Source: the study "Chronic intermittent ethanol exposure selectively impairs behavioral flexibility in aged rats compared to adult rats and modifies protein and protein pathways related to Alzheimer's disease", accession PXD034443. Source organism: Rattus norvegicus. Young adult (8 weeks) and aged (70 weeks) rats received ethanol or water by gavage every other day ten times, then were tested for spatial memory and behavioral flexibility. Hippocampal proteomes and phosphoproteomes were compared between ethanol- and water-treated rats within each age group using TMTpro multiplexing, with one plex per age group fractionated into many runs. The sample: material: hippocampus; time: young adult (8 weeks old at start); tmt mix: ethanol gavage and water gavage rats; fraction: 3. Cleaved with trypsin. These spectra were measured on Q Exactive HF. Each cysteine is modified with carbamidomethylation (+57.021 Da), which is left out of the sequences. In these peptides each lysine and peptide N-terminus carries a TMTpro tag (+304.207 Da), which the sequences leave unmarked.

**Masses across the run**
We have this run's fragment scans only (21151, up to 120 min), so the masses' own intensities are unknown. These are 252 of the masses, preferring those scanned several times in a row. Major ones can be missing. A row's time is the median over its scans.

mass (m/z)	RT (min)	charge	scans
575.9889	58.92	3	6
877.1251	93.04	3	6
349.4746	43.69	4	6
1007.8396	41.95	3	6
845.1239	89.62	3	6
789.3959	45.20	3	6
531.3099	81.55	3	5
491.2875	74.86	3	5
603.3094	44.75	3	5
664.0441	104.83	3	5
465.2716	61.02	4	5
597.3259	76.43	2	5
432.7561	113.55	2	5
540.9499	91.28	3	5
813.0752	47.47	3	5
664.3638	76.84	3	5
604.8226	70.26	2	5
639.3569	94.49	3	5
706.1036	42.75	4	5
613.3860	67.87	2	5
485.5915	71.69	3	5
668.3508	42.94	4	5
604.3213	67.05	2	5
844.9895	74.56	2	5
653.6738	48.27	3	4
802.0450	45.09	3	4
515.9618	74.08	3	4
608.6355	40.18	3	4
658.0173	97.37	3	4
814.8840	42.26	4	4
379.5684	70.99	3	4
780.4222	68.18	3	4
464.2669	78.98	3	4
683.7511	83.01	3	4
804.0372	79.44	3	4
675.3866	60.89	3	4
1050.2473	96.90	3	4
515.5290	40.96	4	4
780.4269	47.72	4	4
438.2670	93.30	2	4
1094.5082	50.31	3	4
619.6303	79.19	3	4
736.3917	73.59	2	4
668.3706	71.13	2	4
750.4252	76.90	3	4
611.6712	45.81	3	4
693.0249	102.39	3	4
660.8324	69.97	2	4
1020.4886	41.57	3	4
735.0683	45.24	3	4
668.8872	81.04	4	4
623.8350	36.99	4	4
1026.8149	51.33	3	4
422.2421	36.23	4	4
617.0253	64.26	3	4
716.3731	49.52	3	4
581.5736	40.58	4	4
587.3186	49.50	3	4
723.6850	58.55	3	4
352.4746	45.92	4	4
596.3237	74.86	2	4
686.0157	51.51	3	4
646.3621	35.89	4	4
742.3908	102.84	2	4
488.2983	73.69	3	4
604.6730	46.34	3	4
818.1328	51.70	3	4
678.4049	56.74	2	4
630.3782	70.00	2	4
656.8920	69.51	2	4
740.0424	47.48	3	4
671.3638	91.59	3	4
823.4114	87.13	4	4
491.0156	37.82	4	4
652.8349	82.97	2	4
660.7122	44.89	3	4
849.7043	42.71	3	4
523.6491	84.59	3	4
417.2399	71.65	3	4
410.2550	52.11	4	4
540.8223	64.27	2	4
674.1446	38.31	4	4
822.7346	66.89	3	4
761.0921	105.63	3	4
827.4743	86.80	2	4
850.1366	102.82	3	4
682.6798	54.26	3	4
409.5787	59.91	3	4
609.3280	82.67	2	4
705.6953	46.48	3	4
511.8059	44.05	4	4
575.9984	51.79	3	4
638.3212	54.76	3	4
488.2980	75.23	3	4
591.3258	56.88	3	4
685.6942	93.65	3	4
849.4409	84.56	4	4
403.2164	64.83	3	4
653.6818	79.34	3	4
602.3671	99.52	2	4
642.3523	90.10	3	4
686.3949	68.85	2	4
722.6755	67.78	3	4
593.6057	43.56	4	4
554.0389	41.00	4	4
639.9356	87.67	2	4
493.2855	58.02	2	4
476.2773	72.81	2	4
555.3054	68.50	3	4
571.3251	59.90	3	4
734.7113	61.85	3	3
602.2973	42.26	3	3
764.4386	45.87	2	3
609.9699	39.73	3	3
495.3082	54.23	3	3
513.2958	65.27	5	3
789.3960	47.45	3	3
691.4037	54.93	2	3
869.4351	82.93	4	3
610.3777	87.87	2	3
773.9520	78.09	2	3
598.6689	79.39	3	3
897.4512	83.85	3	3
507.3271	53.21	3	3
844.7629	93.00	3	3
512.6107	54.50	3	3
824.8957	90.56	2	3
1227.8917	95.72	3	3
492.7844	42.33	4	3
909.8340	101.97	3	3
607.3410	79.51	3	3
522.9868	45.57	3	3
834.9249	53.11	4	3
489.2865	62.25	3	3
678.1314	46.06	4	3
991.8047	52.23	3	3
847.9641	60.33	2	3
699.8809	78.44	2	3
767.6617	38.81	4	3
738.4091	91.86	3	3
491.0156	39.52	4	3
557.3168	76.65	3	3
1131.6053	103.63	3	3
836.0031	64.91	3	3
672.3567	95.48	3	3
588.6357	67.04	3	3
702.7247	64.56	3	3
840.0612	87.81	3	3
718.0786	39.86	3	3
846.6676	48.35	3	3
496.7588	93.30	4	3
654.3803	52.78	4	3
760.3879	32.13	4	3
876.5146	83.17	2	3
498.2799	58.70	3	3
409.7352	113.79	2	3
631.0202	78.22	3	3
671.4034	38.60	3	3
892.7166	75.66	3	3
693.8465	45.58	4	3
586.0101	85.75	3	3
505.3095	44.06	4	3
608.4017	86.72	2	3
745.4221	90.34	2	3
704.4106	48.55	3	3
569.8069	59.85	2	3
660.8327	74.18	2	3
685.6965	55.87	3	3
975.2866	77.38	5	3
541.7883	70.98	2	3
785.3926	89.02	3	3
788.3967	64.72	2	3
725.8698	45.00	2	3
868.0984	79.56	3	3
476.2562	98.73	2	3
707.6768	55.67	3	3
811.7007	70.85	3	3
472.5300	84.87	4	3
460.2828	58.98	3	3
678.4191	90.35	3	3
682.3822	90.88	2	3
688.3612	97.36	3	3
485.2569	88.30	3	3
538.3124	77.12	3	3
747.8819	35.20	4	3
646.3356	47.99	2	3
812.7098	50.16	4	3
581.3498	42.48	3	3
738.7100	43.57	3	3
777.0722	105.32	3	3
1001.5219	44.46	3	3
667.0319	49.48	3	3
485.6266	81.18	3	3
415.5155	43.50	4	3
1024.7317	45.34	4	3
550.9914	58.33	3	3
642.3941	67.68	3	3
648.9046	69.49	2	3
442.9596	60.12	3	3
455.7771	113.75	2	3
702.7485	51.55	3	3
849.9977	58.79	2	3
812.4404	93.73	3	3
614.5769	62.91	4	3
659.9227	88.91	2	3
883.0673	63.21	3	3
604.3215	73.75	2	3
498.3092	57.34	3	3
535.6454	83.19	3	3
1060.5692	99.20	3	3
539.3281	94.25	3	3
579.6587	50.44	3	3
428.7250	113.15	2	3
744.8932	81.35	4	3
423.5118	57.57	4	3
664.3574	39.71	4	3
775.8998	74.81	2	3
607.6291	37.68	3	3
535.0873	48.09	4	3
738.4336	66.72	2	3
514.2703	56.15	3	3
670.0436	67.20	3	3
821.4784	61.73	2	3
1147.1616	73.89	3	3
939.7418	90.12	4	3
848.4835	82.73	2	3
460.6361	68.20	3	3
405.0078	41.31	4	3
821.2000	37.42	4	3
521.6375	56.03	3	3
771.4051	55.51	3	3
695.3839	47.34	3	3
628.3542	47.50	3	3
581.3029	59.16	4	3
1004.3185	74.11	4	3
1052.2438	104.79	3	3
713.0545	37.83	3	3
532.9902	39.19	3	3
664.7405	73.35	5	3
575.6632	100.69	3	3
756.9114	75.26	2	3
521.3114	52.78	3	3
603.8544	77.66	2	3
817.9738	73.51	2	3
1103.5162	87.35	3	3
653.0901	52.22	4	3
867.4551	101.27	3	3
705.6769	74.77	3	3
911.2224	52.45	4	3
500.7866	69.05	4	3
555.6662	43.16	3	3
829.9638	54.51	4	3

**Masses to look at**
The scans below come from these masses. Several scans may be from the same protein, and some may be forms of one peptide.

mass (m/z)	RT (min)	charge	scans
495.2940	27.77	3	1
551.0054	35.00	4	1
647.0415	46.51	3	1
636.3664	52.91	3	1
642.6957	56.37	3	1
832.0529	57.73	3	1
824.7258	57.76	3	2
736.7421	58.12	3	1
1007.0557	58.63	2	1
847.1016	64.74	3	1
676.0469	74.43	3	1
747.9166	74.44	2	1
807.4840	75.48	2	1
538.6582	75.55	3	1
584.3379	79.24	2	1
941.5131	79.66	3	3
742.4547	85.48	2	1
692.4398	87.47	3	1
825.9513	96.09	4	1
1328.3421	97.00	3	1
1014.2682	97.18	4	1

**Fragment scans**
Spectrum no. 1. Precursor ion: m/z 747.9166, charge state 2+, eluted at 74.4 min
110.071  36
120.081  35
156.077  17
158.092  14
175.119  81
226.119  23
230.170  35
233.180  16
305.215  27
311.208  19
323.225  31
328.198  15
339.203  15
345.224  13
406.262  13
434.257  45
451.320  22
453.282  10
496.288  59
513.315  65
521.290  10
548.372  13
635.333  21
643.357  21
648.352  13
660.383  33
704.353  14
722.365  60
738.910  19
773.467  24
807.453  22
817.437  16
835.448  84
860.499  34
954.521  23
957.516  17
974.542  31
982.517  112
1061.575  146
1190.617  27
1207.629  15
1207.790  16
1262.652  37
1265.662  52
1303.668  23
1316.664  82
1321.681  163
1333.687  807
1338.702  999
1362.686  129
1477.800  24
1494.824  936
Putative IDs:
- ESNSLFPAGIR 99%
Annotation:
175.12	y1
345.22	y3
513.32	y5
660.38	y6
773.47	y7
860.50	y8
974.54	y9
1061.58	y10
434.26	b1
521.29	b2
635.33	b3
722.37	b4
835.45	b5
982.52	b6
1207.63	b9
158.09	y1-NH3
328.20	y3-NH3
496.29	y5-NH3
643.36	y6-NH3
957.52	y9-NH3
704.35	b4-H2O
817.44	b5-H2O
406.26	a1
807.45	a5
954.52	a6
738.91	p-H2O²⁺
1494.82	p
226.12	internal PAG
339.20	internal PAGI
120.08	Imm-F
305.22	intact tag

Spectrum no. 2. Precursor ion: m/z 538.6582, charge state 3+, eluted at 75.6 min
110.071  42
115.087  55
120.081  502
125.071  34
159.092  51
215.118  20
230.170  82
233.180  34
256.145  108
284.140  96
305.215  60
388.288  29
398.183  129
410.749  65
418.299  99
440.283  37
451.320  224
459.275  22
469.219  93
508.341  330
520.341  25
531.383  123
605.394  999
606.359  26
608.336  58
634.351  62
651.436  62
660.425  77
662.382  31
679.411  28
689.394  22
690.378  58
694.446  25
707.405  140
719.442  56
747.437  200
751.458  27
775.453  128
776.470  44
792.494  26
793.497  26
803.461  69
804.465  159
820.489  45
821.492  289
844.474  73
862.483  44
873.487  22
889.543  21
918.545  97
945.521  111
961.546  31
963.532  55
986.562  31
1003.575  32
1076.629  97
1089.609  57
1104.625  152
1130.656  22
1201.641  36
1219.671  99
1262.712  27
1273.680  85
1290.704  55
Putative IDs:
- LIEDSTLSK 99%
Annotation:
451.32	y1
651.44	y3
418.30	b1
531.38	b2
660.43	b3
775.45	b4
862.48	b5
963.53	b6
520.34	y2-H2O
844.47	b5-H2O
945.52	b6-H2O
305.22	intact tag

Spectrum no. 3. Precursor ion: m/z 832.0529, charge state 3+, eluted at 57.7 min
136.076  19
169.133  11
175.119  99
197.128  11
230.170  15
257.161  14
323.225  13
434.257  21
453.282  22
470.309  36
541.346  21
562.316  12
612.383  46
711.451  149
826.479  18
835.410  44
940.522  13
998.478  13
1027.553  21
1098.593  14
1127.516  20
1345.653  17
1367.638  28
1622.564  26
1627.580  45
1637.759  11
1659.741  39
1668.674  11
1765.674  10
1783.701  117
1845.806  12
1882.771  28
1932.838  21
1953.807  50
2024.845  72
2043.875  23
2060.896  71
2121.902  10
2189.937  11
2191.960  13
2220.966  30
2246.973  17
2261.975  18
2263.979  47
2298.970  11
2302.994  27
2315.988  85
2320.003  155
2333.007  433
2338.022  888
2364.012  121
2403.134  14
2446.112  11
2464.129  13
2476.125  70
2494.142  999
Putative IDs:
- EQSGEYECSASNDVAAPVVR and a sodium ion in place of a proton (+21.982 Da), position not fixed by the fragments 90%
Annotation:
175.12	y1
470.31	y4
541.35	y5
612.38	y6
711.45	y7
826.48	y8
940.52	y9
1027.55	y10
1098.59	y11
1345.65	y13
1659.74	y15
1845.81	y17
1932.84	y18
2060.90	y19
434.26	b1
562.32	b2
835.41	b5
998.48	b6
1668.67	b12
1783.70	b13
1882.77	b14
1953.81	b15
2024.85	b16
2121.90	b17
2220.97	b18
257.16	y2-NH3
453.28	y4-NH3
2043.88	y19-NH3
2302.99	b19-NH3
2494.14	p
136.08	Imm-Y

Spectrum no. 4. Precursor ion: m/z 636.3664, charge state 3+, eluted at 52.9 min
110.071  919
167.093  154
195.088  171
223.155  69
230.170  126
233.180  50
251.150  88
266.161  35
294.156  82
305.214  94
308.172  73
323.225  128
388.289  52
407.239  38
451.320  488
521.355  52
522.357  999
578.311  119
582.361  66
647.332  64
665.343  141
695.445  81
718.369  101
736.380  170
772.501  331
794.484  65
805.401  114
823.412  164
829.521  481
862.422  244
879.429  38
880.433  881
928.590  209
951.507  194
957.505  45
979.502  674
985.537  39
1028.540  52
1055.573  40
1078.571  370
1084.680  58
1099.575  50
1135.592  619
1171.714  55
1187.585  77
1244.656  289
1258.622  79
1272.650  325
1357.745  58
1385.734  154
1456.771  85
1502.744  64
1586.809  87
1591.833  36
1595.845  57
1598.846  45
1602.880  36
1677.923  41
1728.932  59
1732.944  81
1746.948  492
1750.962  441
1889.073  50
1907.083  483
Putative IDs:
- GSESASGVVGHLAK 99%
Annotation:
451.32	y1
522.36	y2
772.50	y4
829.52	y5
928.59	y6
1084.68	y8
1171.71	y9
578.31	b3
665.34	b4
736.38	b5
823.41	b6
880.43	b7
979.50	b8
1078.57	b9
1135.59	b10
1272.65	b11
1385.73	b12
1456.77	b13
647.33	b4-H2O
718.37	b5-H2O
805.40	b6-H2O
862.42	b7-H2O
951.51	a8
1244.66	a11
1357.75	a12
1907.08	p
167.09	internal GH-CO
195.09	internal GH
223.16	internal HL-CO
251.15	internal HL
294.16	internal VGH
308.17	internal GHL
407.24	internal VGHL
110.07	Imm-H
305.21	intact tag

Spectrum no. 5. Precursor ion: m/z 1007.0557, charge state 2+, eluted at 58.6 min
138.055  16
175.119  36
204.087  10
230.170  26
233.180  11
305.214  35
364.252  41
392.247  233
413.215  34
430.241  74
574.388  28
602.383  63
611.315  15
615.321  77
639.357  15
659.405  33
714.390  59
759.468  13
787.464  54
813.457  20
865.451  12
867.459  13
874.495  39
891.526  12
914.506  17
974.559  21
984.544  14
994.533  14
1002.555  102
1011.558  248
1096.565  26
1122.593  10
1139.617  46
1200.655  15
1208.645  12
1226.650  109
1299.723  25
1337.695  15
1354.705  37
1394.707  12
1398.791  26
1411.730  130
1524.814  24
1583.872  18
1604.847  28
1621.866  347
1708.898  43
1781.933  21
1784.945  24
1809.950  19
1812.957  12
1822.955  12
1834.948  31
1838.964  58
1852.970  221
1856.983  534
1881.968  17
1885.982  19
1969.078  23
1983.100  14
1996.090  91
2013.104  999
Putative IDs:
- SPLGQSQPTVVGQPSAR 99%
Annotation:
175.12	y1
430.24	y4
615.32	y6
714.39	y7
813.46	y8
914.51	y9
1011.56	y10
1139.62	y11
1226.65	y12
1354.71	y13
1411.73	y14
1524.81	y15
1621.87	y16
392.25	b1
602.38	b3
659.41	b4
787.46	b5
874.50	b6
1002.56	b7
1200.66	b9
1299.72	b10
1398.79	b11
1583.87	b13
413.22	y4-NH3
994.53	y10-NH3
1122.59	y11-NH3
1208.65	y12-H2O
1394.71	y14-NH3
1604.85	y16-NH3
984.54	b7-H2O
364.25	a1
574.39	a3
759.47	a5
974.56	a7
2013.10	p
611.32	internal PLGQSQ
305.21	intact tag

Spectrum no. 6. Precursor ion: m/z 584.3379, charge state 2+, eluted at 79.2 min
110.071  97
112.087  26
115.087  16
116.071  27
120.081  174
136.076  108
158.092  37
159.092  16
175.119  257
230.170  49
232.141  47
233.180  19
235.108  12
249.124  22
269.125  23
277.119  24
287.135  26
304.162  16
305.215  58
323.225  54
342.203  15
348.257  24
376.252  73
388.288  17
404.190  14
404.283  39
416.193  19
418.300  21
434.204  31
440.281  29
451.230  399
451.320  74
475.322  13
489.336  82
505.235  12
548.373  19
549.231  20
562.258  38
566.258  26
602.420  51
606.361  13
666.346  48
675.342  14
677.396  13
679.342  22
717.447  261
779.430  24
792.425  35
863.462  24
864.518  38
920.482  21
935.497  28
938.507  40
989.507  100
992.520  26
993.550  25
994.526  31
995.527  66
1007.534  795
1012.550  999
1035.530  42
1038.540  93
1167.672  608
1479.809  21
Putative IDs:
- ALLDFER 99%
Annotation:
175.12	y1
304.16	y2
451.23	y3
566.26	y4
679.34	y5
792.43	y6
376.25	b1
489.34	b2
602.42	b3
717.45	b4
864.52	b5
993.55	b6
158.09	y1-NH3
287.14	y2-NH3
434.20	y3-NH3
549.23	y4-NH3
348.26	a1
1167.67	p
342.20	internal LLD
112.09	Imm-R-NH3
120.08	Imm-F
305.22	intact tag

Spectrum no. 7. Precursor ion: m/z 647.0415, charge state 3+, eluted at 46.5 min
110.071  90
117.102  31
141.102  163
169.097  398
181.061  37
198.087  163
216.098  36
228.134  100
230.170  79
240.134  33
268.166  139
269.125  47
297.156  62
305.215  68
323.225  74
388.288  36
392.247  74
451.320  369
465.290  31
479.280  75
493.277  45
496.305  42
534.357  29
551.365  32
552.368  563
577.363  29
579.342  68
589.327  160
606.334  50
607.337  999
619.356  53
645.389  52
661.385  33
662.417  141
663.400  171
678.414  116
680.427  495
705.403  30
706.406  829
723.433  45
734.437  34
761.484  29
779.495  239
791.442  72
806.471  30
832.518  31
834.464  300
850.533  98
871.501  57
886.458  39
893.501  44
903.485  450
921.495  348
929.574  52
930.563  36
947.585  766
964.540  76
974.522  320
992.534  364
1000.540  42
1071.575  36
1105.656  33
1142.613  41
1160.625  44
Putative IDs:
- SSQVQSAPAVQTK 99%
Annotation:
451.32	y1
552.37	y2
680.43	y3
779.50	y4
850.53	y5
947.59	y6
1105.66	y8
392.25	b1
479.28	b2
607.34	b3
706.41	b4
834.46	b5
921.50	b6
992.53	b7
1160.63	b9
534.36	y2-H2O
662.42	y3-H2O
663.40	y3-NH3
761.48	y4-H2O
832.52	y5-H2O
929.57	y6-H2O
930.56	y6-NH3
465.29	y6-H2O²⁺
589.33	b3-H2O
903.49	b6-H2O
974.52	b7-H2O
1071.58	b8-H2O
1142.61	b9-H2O
579.34	a3
678.41	a4
806.47	a5
893.50	a6
964.54	a7
141.10	internal AP-CO
169.10	internal AP
198.09	internal SQ-H2O
216.10	internal SQ
228.13	internal QV
240.13	internal APA
268.17	internal PAV
305.22	intact tag

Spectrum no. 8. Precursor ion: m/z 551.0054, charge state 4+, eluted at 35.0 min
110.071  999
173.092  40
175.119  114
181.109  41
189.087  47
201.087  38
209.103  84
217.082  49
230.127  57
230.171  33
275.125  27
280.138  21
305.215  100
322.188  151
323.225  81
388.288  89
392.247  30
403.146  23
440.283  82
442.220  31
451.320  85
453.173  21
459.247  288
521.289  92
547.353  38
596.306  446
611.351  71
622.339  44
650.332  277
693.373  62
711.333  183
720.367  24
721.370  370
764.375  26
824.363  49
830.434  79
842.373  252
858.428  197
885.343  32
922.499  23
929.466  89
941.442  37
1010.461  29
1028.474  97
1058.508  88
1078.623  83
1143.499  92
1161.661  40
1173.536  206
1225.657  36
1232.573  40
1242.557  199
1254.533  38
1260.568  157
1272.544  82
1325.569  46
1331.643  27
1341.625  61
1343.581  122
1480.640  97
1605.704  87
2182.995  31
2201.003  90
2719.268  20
Putative IDs:
- SEEAHAEDSVMDHHFR 99%
Annotation:
175.12	y1
322.19	y2
459.25	y3
230.13	y3²⁺
596.31	y4
711.33	y5
842.37	y6
941.44	y7
1028.47	y8
1143.50	y9
1272.54	y10
1343.58	y11
1480.64	y12
392.25	b1
521.29	b2
650.33	b3
721.37	b4
858.43	b5
929.47	b6
1058.51	b7
1173.54	b8
1260.57	b9
1605.70	b12
442.22	y3-NH3
824.36	y6-H2O
1010.46	y8-H2O
1254.53	y10-H2O
1325.57	y11-H2O
1242.56	b9-H2O
1341.63	b10-H2O
622.34	a3
693.37	a4
830.43	a5
1232.57	a9
2201.00	p
173.09	internal EA-CO
181.11	internal AH-CO
201.09	internal EA
209.10	internal AH
275.13	internal HH
403.15	internal AEDS
453.17	internal HAED
110.07	Imm-H
305.22	intact tag

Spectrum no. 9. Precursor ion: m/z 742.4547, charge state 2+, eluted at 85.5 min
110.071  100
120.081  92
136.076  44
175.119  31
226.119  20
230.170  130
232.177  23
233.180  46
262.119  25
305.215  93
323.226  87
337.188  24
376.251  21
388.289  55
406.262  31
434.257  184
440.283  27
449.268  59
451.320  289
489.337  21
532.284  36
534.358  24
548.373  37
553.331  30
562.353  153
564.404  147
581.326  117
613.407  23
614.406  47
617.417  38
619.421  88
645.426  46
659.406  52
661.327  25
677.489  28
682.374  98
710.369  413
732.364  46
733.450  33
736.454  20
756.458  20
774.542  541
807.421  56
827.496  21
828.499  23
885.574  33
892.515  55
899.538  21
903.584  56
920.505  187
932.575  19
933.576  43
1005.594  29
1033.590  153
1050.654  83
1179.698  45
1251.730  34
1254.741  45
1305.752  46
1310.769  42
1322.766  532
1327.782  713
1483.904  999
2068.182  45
Putative IDs:
- EFEPLLK 99%
Annotation:
451.32	y1
564.40	y2
677.49	y3
774.54	y4
903.58	y5
1050.65	y6
434.26	b1
581.33	b2
710.37	b3
807.42	b4
920.51	b5
1033.59	b6
885.57	y5-H2O
406.26	a1
553.33	a2
682.37	a3
892.52	a5
1005.59	a6
733.45	p-H2O²⁺
1483.90	p
120.08	Imm-F
305.22	intact tag
Apparently also in the isolation window: GSLPPAALEPQTTVIHNPVDGIK, 4+, precursor 741.43. Ions: b2 449.27, b3 562.35, b4 659.41, y4 736.45, b5 756.46, b6 827.50, y6 932.58

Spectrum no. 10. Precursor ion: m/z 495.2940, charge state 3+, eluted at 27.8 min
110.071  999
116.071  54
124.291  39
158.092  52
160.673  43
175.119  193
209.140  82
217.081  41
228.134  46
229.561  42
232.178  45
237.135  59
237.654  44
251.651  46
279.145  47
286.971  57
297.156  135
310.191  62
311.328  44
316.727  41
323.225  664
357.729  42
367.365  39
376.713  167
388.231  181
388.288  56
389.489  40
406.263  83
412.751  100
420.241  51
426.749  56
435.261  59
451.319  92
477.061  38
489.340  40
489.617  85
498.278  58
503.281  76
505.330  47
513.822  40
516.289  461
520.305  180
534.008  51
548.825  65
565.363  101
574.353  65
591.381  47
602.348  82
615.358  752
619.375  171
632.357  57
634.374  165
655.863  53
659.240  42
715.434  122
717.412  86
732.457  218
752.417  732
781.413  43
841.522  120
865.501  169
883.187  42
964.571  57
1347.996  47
Putative IDs:
- QSVIHVQAAAR 99%
Annotation:
175.12	y1
388.23	y4
516.29	y5
615.36	y6
752.42	y7
376.71	y7²⁺
865.50	y8
964.57	y9
520.31	b2
619.38	b3
732.46	b4
435.26	b5²⁺
548.83	b7²⁺
158.09	y1-NH3
503.28	b2-NH3
602.35	b3-NH3
715.43	b4-NH3
426.75	b5-NH3²⁺
591.38	a3
489.62	p-NH3³⁺
209.14	internal HV-CO
228.13	internal VQ
237.14	internal HV
110.07	Imm-H

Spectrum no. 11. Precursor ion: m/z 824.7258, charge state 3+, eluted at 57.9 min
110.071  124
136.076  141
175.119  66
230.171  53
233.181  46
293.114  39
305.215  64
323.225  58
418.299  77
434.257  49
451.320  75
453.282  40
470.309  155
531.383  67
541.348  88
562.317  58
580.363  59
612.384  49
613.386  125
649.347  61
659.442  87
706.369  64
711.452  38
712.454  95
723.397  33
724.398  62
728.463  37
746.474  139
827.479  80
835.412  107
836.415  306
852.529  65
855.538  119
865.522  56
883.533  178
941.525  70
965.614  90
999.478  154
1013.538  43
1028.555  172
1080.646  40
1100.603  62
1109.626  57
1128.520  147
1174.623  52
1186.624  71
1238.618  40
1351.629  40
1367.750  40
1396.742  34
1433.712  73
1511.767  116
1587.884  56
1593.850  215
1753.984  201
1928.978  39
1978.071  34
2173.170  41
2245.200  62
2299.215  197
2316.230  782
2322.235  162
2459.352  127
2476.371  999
Against scan 3, the neutral mass is about 21.98 Da lighter. Recurring here: that scan's b1, b2, b5, y1, y4, y5, y6 and y7.
Putative IDs:
- EQSGEYECSASNDVAAPVVR 90%
Annotation:
175.12	y1
470.31	y4
541.35	y5
612.38	y6
711.45	y7
434.26	b1
562.32	b2
649.35	b3
706.37	b4
835.41	b5
453.28	y4-NH3
136.08	Imm-Y
305.22	intact tag

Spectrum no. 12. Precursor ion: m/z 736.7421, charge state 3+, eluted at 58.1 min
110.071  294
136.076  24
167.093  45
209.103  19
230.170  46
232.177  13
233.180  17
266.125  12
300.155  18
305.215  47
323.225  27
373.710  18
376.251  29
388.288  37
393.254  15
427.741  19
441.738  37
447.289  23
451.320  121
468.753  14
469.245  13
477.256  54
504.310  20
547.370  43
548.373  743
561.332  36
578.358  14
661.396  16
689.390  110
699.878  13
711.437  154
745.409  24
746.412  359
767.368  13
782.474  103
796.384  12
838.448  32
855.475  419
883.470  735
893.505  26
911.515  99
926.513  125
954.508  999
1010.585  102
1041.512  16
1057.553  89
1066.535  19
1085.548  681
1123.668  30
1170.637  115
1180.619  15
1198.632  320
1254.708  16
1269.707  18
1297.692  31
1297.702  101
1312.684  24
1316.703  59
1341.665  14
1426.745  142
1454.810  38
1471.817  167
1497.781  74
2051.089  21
Putative IDs:
- AAGGQGHAMIVEAYPK 99%
Annotation:
451.32	y1
548.37	y2
711.44	y3
782.47	y4
911.52	y5
1010.59	y6
1123.67	y7
1254.71	y8
376.25	b1
447.29	b2
504.31	b3
561.33	b4
689.39	b5
746.41	b6
883.47	b7
954.51	b8
1085.55	b9
1198.63	b10
1297.70	b11
1426.75	b12
1497.78	b13
893.51	y5-H2O
468.75	b8-H2O²⁺
469.25	b8-NH3²⁺
1180.62	b10-H2O
661.40	a5
855.48	a7
926.51	a8
1057.55	a9
1170.64	a10
1269.71	a11
209.10	internal HA
266.13	internal GHA
300.16	internal VEA
110.07	Imm-H
136.08	Imm-Y
305.22	intact tag

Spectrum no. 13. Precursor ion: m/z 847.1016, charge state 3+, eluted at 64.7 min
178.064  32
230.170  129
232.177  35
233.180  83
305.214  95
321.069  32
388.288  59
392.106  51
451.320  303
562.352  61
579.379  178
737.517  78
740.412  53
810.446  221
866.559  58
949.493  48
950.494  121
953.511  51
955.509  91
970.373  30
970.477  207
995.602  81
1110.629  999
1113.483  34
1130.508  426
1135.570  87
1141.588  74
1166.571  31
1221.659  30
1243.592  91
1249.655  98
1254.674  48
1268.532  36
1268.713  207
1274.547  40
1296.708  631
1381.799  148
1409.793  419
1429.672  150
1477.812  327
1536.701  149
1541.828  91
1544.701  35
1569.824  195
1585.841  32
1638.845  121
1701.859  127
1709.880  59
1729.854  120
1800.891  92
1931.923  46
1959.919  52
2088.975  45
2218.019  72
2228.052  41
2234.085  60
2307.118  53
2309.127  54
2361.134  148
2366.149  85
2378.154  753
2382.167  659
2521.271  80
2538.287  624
Putative IDs:
- KEEDWICCACQK 99%
Annotation:
451.32	y1
579.38	y2
810.45	y4
970.48	y5
1130.51	y6
1243.59	y7
1429.67	y8
1544.70	y9
737.52	b1
866.56	b2
995.60	b3
1110.63	b4
1296.71	b5
1409.79	b6
1569.82	b7
1729.85	b8
1800.89	b9
2088.98	b11
562.35	y2-NH3
1113.48	y6-NH3
1268.71	a5
1381.80	a6
1541.83	a7
1701.86	a8
321.07	internal CC
392.11	internal CCA
305.21	intact tag

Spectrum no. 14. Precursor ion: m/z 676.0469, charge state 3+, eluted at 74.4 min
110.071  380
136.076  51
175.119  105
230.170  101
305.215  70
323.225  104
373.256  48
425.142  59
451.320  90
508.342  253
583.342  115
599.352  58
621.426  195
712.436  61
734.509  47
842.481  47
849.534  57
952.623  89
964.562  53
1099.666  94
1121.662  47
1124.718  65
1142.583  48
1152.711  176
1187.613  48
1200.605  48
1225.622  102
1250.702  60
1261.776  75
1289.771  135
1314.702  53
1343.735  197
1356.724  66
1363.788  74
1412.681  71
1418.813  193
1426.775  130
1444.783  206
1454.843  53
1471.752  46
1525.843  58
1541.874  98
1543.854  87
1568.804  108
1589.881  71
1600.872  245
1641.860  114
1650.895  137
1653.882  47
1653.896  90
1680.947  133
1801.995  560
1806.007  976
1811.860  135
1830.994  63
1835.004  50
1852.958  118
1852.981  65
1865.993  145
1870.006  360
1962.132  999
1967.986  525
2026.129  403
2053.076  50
Putative IDs:
- KM[+15.9949]WDELPEVVR 90%
Annotation:
175.12	y1
373.26	y3
599.35	y5
712.44	y6
1142.58	y9
1314.70	b5
1653.88	b8
1225.62	y10-CH4SO
1121.66	b4-CH4SO
1250.70	b5-CH4SO
1363.79	b6-CH4SO
1589.88	b8-CH4SO
1835.00	b10-NH3
2026.13	p
305.22	intact tag

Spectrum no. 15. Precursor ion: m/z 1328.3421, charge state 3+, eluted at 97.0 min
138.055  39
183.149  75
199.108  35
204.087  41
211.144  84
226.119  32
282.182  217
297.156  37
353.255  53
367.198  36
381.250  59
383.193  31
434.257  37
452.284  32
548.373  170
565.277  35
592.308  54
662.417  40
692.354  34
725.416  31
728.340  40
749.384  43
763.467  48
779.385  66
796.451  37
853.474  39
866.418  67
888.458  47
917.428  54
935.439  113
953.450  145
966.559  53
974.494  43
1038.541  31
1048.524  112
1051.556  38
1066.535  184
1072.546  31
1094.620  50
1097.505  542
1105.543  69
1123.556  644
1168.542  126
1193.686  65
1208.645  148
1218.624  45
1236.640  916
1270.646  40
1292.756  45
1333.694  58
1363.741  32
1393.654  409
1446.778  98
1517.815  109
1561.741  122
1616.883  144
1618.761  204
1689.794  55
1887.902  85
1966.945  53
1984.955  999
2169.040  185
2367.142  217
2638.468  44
Putative IDs:
- ENSGSSSIGIPIAVPTPSPPTAGPAPGAAPGSQYGTMTR 99%
Annotation:
565.28	y5
728.34	y6
1097.51	y10
1168.54	y11
1393.65	y14
1561.74	y16
1618.76	y17
1689.79	y18
1887.90	y20
1984.96	y21
2169.04	y23
2367.14	y25
434.26	b1
692.35	b4
779.39	b5
866.42	b6
953.45	b7
1066.54	b8
1123.56	b9
1236.64	b10
1333.69	b11
1446.78	b12
1517.82	b13
1616.88	b14
1966.95	y21-H2O
935.44	b7-H2O
1048.52	b8-H2O
1105.54	b9-H2O
1218.62	b10-H2O
1038.54	a8
1208.65	a10
183.15	internal IP-CO
199.11	internal PT
211.14	internal IP
226.12	internal AGP
282.18	internal PIA
297.16	internal AGPA
367.20	internal PPTA
381.25	internal IGIP
383.19	internal PTPS

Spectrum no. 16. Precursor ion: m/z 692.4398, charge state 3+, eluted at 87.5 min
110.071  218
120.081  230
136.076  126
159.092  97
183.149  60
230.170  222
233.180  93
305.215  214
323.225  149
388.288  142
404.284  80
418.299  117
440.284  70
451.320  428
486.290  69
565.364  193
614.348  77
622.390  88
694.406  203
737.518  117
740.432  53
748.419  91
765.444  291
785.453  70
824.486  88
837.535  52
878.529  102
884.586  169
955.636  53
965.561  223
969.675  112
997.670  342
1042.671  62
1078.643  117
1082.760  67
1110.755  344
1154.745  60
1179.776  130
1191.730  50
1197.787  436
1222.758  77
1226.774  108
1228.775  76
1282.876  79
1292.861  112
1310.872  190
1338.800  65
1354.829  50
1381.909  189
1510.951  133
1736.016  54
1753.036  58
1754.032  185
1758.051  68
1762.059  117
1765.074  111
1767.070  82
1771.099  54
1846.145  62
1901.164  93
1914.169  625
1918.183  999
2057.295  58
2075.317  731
Putative IDs:
- KFLLSLAENK 99%
Annotation:
451.32	y1
565.36	y2
694.41	y3
765.44	y4
878.53	y5
965.56	y6
1078.64	y7
1191.73	y8
1338.80	y9
737.52	b1
884.59	b2
997.67	b3
1110.76	b4
1197.79	b5
1310.87	b6
1381.91	b7
1510.95	b8
748.42	y4-NH3
1179.78	b5-H2O
1292.86	b6-H2O
969.68	a3
1082.76	a4
1282.88	a6
2075.32	p
120.08	Imm-F
305.22	intact tag

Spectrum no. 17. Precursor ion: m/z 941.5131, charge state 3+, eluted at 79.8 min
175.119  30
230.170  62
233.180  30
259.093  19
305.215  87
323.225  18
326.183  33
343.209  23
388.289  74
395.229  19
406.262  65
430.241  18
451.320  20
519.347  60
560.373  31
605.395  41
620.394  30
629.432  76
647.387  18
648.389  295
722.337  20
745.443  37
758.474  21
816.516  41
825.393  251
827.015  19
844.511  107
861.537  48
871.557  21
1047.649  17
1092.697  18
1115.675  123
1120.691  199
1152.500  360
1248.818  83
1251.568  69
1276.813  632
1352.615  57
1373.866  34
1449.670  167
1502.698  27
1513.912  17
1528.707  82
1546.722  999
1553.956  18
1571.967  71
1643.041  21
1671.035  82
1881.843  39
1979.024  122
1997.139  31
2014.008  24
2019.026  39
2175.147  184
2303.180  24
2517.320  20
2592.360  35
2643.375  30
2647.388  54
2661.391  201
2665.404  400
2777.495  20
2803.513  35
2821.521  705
Putative IDs:
- TLEPVKPPTVPN[+0.9840]DYMTSPAR 95%
Annotation:
175.12	y1
343.21	y3
430.24	y4
825.39	y7
1152.50	y10
1251.57	y11
1352.62	y12
1449.67	y13
1546.72	y14
1979.02	y15
2175.15	y17
406.26	b1
519.35	b2
648.39	b3
745.44	b4
844.51	b5
1276.81	b6
1373.87	b7
1571.97	b9
1671.04	b10
326.18	y3-NH3
1528.71	y14-H2O
1553.96	b9-H2O
827.02	b10-H2O²⁺
620.39	a3
816.52	a5
1248.82	a6
1643.04	a10
395.23	internal PPTV
629.43	internal PVK
758.47	internal EPVK
305.22	intact tag

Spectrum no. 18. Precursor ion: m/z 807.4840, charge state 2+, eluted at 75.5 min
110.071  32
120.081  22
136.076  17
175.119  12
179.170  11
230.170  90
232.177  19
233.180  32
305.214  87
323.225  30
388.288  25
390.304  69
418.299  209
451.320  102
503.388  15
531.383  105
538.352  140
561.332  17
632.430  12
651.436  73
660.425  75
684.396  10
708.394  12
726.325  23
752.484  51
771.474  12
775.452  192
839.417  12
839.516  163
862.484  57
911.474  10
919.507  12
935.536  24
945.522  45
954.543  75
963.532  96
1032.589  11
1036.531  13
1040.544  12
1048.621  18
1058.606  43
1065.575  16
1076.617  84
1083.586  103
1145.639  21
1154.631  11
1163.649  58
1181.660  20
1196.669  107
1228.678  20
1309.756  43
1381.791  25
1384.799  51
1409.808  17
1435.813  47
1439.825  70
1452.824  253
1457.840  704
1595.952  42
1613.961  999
Same neutral mass as scan 2, at another charge and at about the same time. Recurring here: scan 2's b1, b2, b3, b4, b5, b6, y1 and y3.
Putative IDs:
- LIEDSTLSK 99%
Annotation:
451.32	y1
538.35	y2
651.44	y3
752.48	y4
839.52	y5
954.54	y6
1083.59	y7
1196.67	y8
418.30	b1
531.38	b2
660.43	b3
775.45	b4
862.48	b5
963.53	b6
1076.62	b7
1163.65	b8
1065.58	y7-H2O
945.52	b6-H2O
1058.61	b7-H2O
1145.64	b8-H2O
390.30	a1
503.39	a2
632.43	a3
935.54	a6
1048.62	a7
1613.96	p
305.21	intact tag

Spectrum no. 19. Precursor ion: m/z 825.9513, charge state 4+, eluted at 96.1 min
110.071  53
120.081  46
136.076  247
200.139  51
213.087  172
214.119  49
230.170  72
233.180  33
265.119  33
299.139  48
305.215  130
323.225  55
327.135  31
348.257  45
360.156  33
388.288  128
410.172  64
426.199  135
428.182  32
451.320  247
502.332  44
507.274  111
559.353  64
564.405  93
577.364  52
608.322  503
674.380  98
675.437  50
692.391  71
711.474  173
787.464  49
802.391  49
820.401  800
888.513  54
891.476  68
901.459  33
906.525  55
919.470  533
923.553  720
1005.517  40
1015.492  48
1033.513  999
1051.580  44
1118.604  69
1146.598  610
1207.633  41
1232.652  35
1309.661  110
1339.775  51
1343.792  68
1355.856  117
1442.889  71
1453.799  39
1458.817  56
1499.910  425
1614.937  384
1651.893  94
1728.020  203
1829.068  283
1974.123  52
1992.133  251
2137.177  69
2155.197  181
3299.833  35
Putative IDs:
- SDTPDVNIYYTLDGSKPDFLK 99%
Annotation:
451.32	y1
564.41	y2
711.47	y3
923.55	y5
1355.86	y6
1442.89	y7
1499.91	y8
1614.94	y9
1728.02	y10
1829.07	y11
1992.13	y12
2155.20	y13
507.27	b2
608.32	b3
820.40	b5
919.47	b6
1033.51	b7
1146.60	b8
1309.66	b9
906.53	y5-NH3
1974.12	y12-H2O
2137.18	y13-H2O
802.39	b5-H2O
901.46	b6-H2O
891.48	a6
1005.52	a7
1118.60	a8
213.09	internal PD
214.12	internal VN
265.12	internal YT
299.14	internal YY-CO
327.14	internal YY
360.16	internal PDF
410.17	internal YYT-H2O
426.20	internal PDVN
428.18	internal YYT
559.35	internal GSK-H2O
577.36	internal GSK
692.39	internal DGSK
120.08	Imm-F
136.08	Imm-Y
305.22	intact tag

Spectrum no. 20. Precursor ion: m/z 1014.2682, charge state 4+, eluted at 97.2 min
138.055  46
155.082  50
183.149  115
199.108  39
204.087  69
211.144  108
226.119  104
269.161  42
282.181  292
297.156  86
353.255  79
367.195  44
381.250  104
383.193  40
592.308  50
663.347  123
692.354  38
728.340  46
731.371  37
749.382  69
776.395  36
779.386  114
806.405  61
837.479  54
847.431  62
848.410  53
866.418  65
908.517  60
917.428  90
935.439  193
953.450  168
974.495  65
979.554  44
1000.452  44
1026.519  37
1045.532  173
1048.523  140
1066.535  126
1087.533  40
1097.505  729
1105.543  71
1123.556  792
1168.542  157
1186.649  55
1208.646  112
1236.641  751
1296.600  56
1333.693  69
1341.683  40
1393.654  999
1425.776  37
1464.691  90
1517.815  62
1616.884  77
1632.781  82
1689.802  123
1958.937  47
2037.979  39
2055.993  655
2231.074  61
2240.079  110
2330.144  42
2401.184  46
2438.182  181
Putative IDs:
- ENSGSSSIGIPIAVPTPSPPTAGPAAPGAAPGSQYGTMTR 99%
Annotation:
728.34	y6
1000.45	y9
1097.51	y10
1168.54	y11
1296.60	y13
1393.65	y14
1464.69	y15
1632.78	y17
1689.80	y18
1958.94	y21
2055.99	y22
2240.08	y24
2438.18	y26
692.35	b4
779.39	b5
866.42	b6
953.45	b7
1066.54	b8
1123.56	b9
1236.64	b10
1333.69	b11
1517.82	b13
1616.88	b14
2037.98	y22-H2O
848.41	b6-H2O
935.44	b7-H2O
1048.52	b8-H2O
1105.54	b9-H2O
1208.65	a10
155.08	internal GP
183.15	internal IP-CO
199.11	internal PT
211.14	internal IP
226.12	internal AGP
282.18	internal PIA
297.16	internal AGPA
381.25	internal IGIP
383.19	internal PTPS

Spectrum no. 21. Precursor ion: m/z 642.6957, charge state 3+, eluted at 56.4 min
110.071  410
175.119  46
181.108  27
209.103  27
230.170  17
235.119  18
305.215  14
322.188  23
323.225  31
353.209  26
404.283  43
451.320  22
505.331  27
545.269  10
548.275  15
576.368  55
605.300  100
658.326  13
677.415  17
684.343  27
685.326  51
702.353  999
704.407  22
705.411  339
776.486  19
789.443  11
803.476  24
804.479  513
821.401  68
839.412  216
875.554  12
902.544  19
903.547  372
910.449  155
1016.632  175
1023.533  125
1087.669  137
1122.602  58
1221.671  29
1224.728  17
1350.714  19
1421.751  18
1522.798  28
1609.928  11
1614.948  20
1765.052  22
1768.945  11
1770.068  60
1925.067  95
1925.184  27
Putative IDs:
- VTAEVVLAHPGGGSTAR 99%
Annotation:
175.12	y1
548.28	y6
605.30	y7
702.35	y8
839.41	y9
910.45	y10
1023.53	y11
1122.60	y12
1221.67	y13
1350.71	y14
1421.75	y15
1522.80	y16
404.28	b1
505.33	b2
576.37	b3
705.41	b4
804.48	b5
903.55	b6
1016.63	b7
1087.67	b8
1224.73	b9
684.34	y8-H2O
685.33	y8-NH3
821.40	y9-H2O
677.42	a4
776.49	a5
875.55	a6
181.11	internal AH-CO
209.10	internal AH
235.12	internal HP
322.19	internal LAH
110.07	Imm-H
305.22	intact tag

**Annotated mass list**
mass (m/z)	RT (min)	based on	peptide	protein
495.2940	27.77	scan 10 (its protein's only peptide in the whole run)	QSVIHVQAAAR	Otud7a (rests on one peptide)
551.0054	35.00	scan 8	SEEAHAEDSVMDHHFR	Serbp1
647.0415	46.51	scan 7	SSQVQSAPAVQTK	Hadhb
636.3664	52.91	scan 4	GSESASGVVGHLAK	Ptprn
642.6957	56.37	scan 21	VTAEVVLAHPGGGSTAR	Rpn1
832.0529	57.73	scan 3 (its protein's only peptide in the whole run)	EQSGEYECSASNDVAAPVVR with a sodium ion in place of a proton (+21.982 Da) (unlocalised)	Ntm (rests on one peptide)
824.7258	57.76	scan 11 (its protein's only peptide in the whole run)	EQSGEYECSASNDVAAPVVR	Ntm (rests on one peptide)
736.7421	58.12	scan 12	AAGGQGHAMIVEAYPK	Hadhb
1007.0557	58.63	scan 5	SPLGQSQPTVVGQPSAR	Ptprn
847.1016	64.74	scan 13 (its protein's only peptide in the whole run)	KEEDWICCACQK	Mobp (rests on one peptide)
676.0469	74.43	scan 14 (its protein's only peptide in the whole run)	KM[+15.9949]WDELPEVVR	Bdh1 (rests on one peptide)
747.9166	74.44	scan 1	ESNSLFPAGIR	Usp24
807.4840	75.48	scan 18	LIEDSTLSK	Usp24
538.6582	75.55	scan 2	LIEDSTLSK	Usp24
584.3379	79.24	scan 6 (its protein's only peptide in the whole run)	ALLDFER	Sgsm3 (rests on one peptide)
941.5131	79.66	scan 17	TLEPVKPPTVPN[+0.9840]DYMTSPAR	Abi1
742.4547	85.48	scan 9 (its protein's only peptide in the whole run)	EFEPLLK	Uap1l1 (rests on one peptide)
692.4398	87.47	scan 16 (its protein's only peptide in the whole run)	KFLLSLAENK	Cmip (rests on one peptide)
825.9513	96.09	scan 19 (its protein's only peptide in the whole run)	SDTPDVNIYYTLDGSKPDFLK	Dzank1 (rests on one peptide)
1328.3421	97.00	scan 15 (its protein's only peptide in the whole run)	ENSGSSSIGIPIAVPTPSPPTAGPAPGAAPGSQYGTMTR	Abi1 (rests on one peptide)
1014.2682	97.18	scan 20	ENSGSSSIGIPIAVPTPSPPTAGPAAPGAAPGSQYGTMTR	Abi1

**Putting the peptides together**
- Scans 1, 2 and 18: 2 peptides of ubiquitinyl hydrolase 1 (Usp24, A0A8I6A2B7). These scans cover residues 410-418 and 1374-1384 of its 2637 residues.
- Scans 4 and 5: 2 peptides of Receptor-type tyrosine-protein phosphatase-like N (Ptprn, Q63259). These scans cover residues 227-240 and 453-469 of its 983 residues.
- Scans 7 and 12: 2 peptides of Trifunctional enzyme subunit beta, mitochondrial (Hadhb, Q60587). These scans cover residues 30-42 and 460-475 of its 475 residues.
- Scans 17 and 20: 2 peptides of Abl interactor 1 (Abi1, Q9QZM5). These scans cover residues 195-214 and 245-284 of its 476 residues.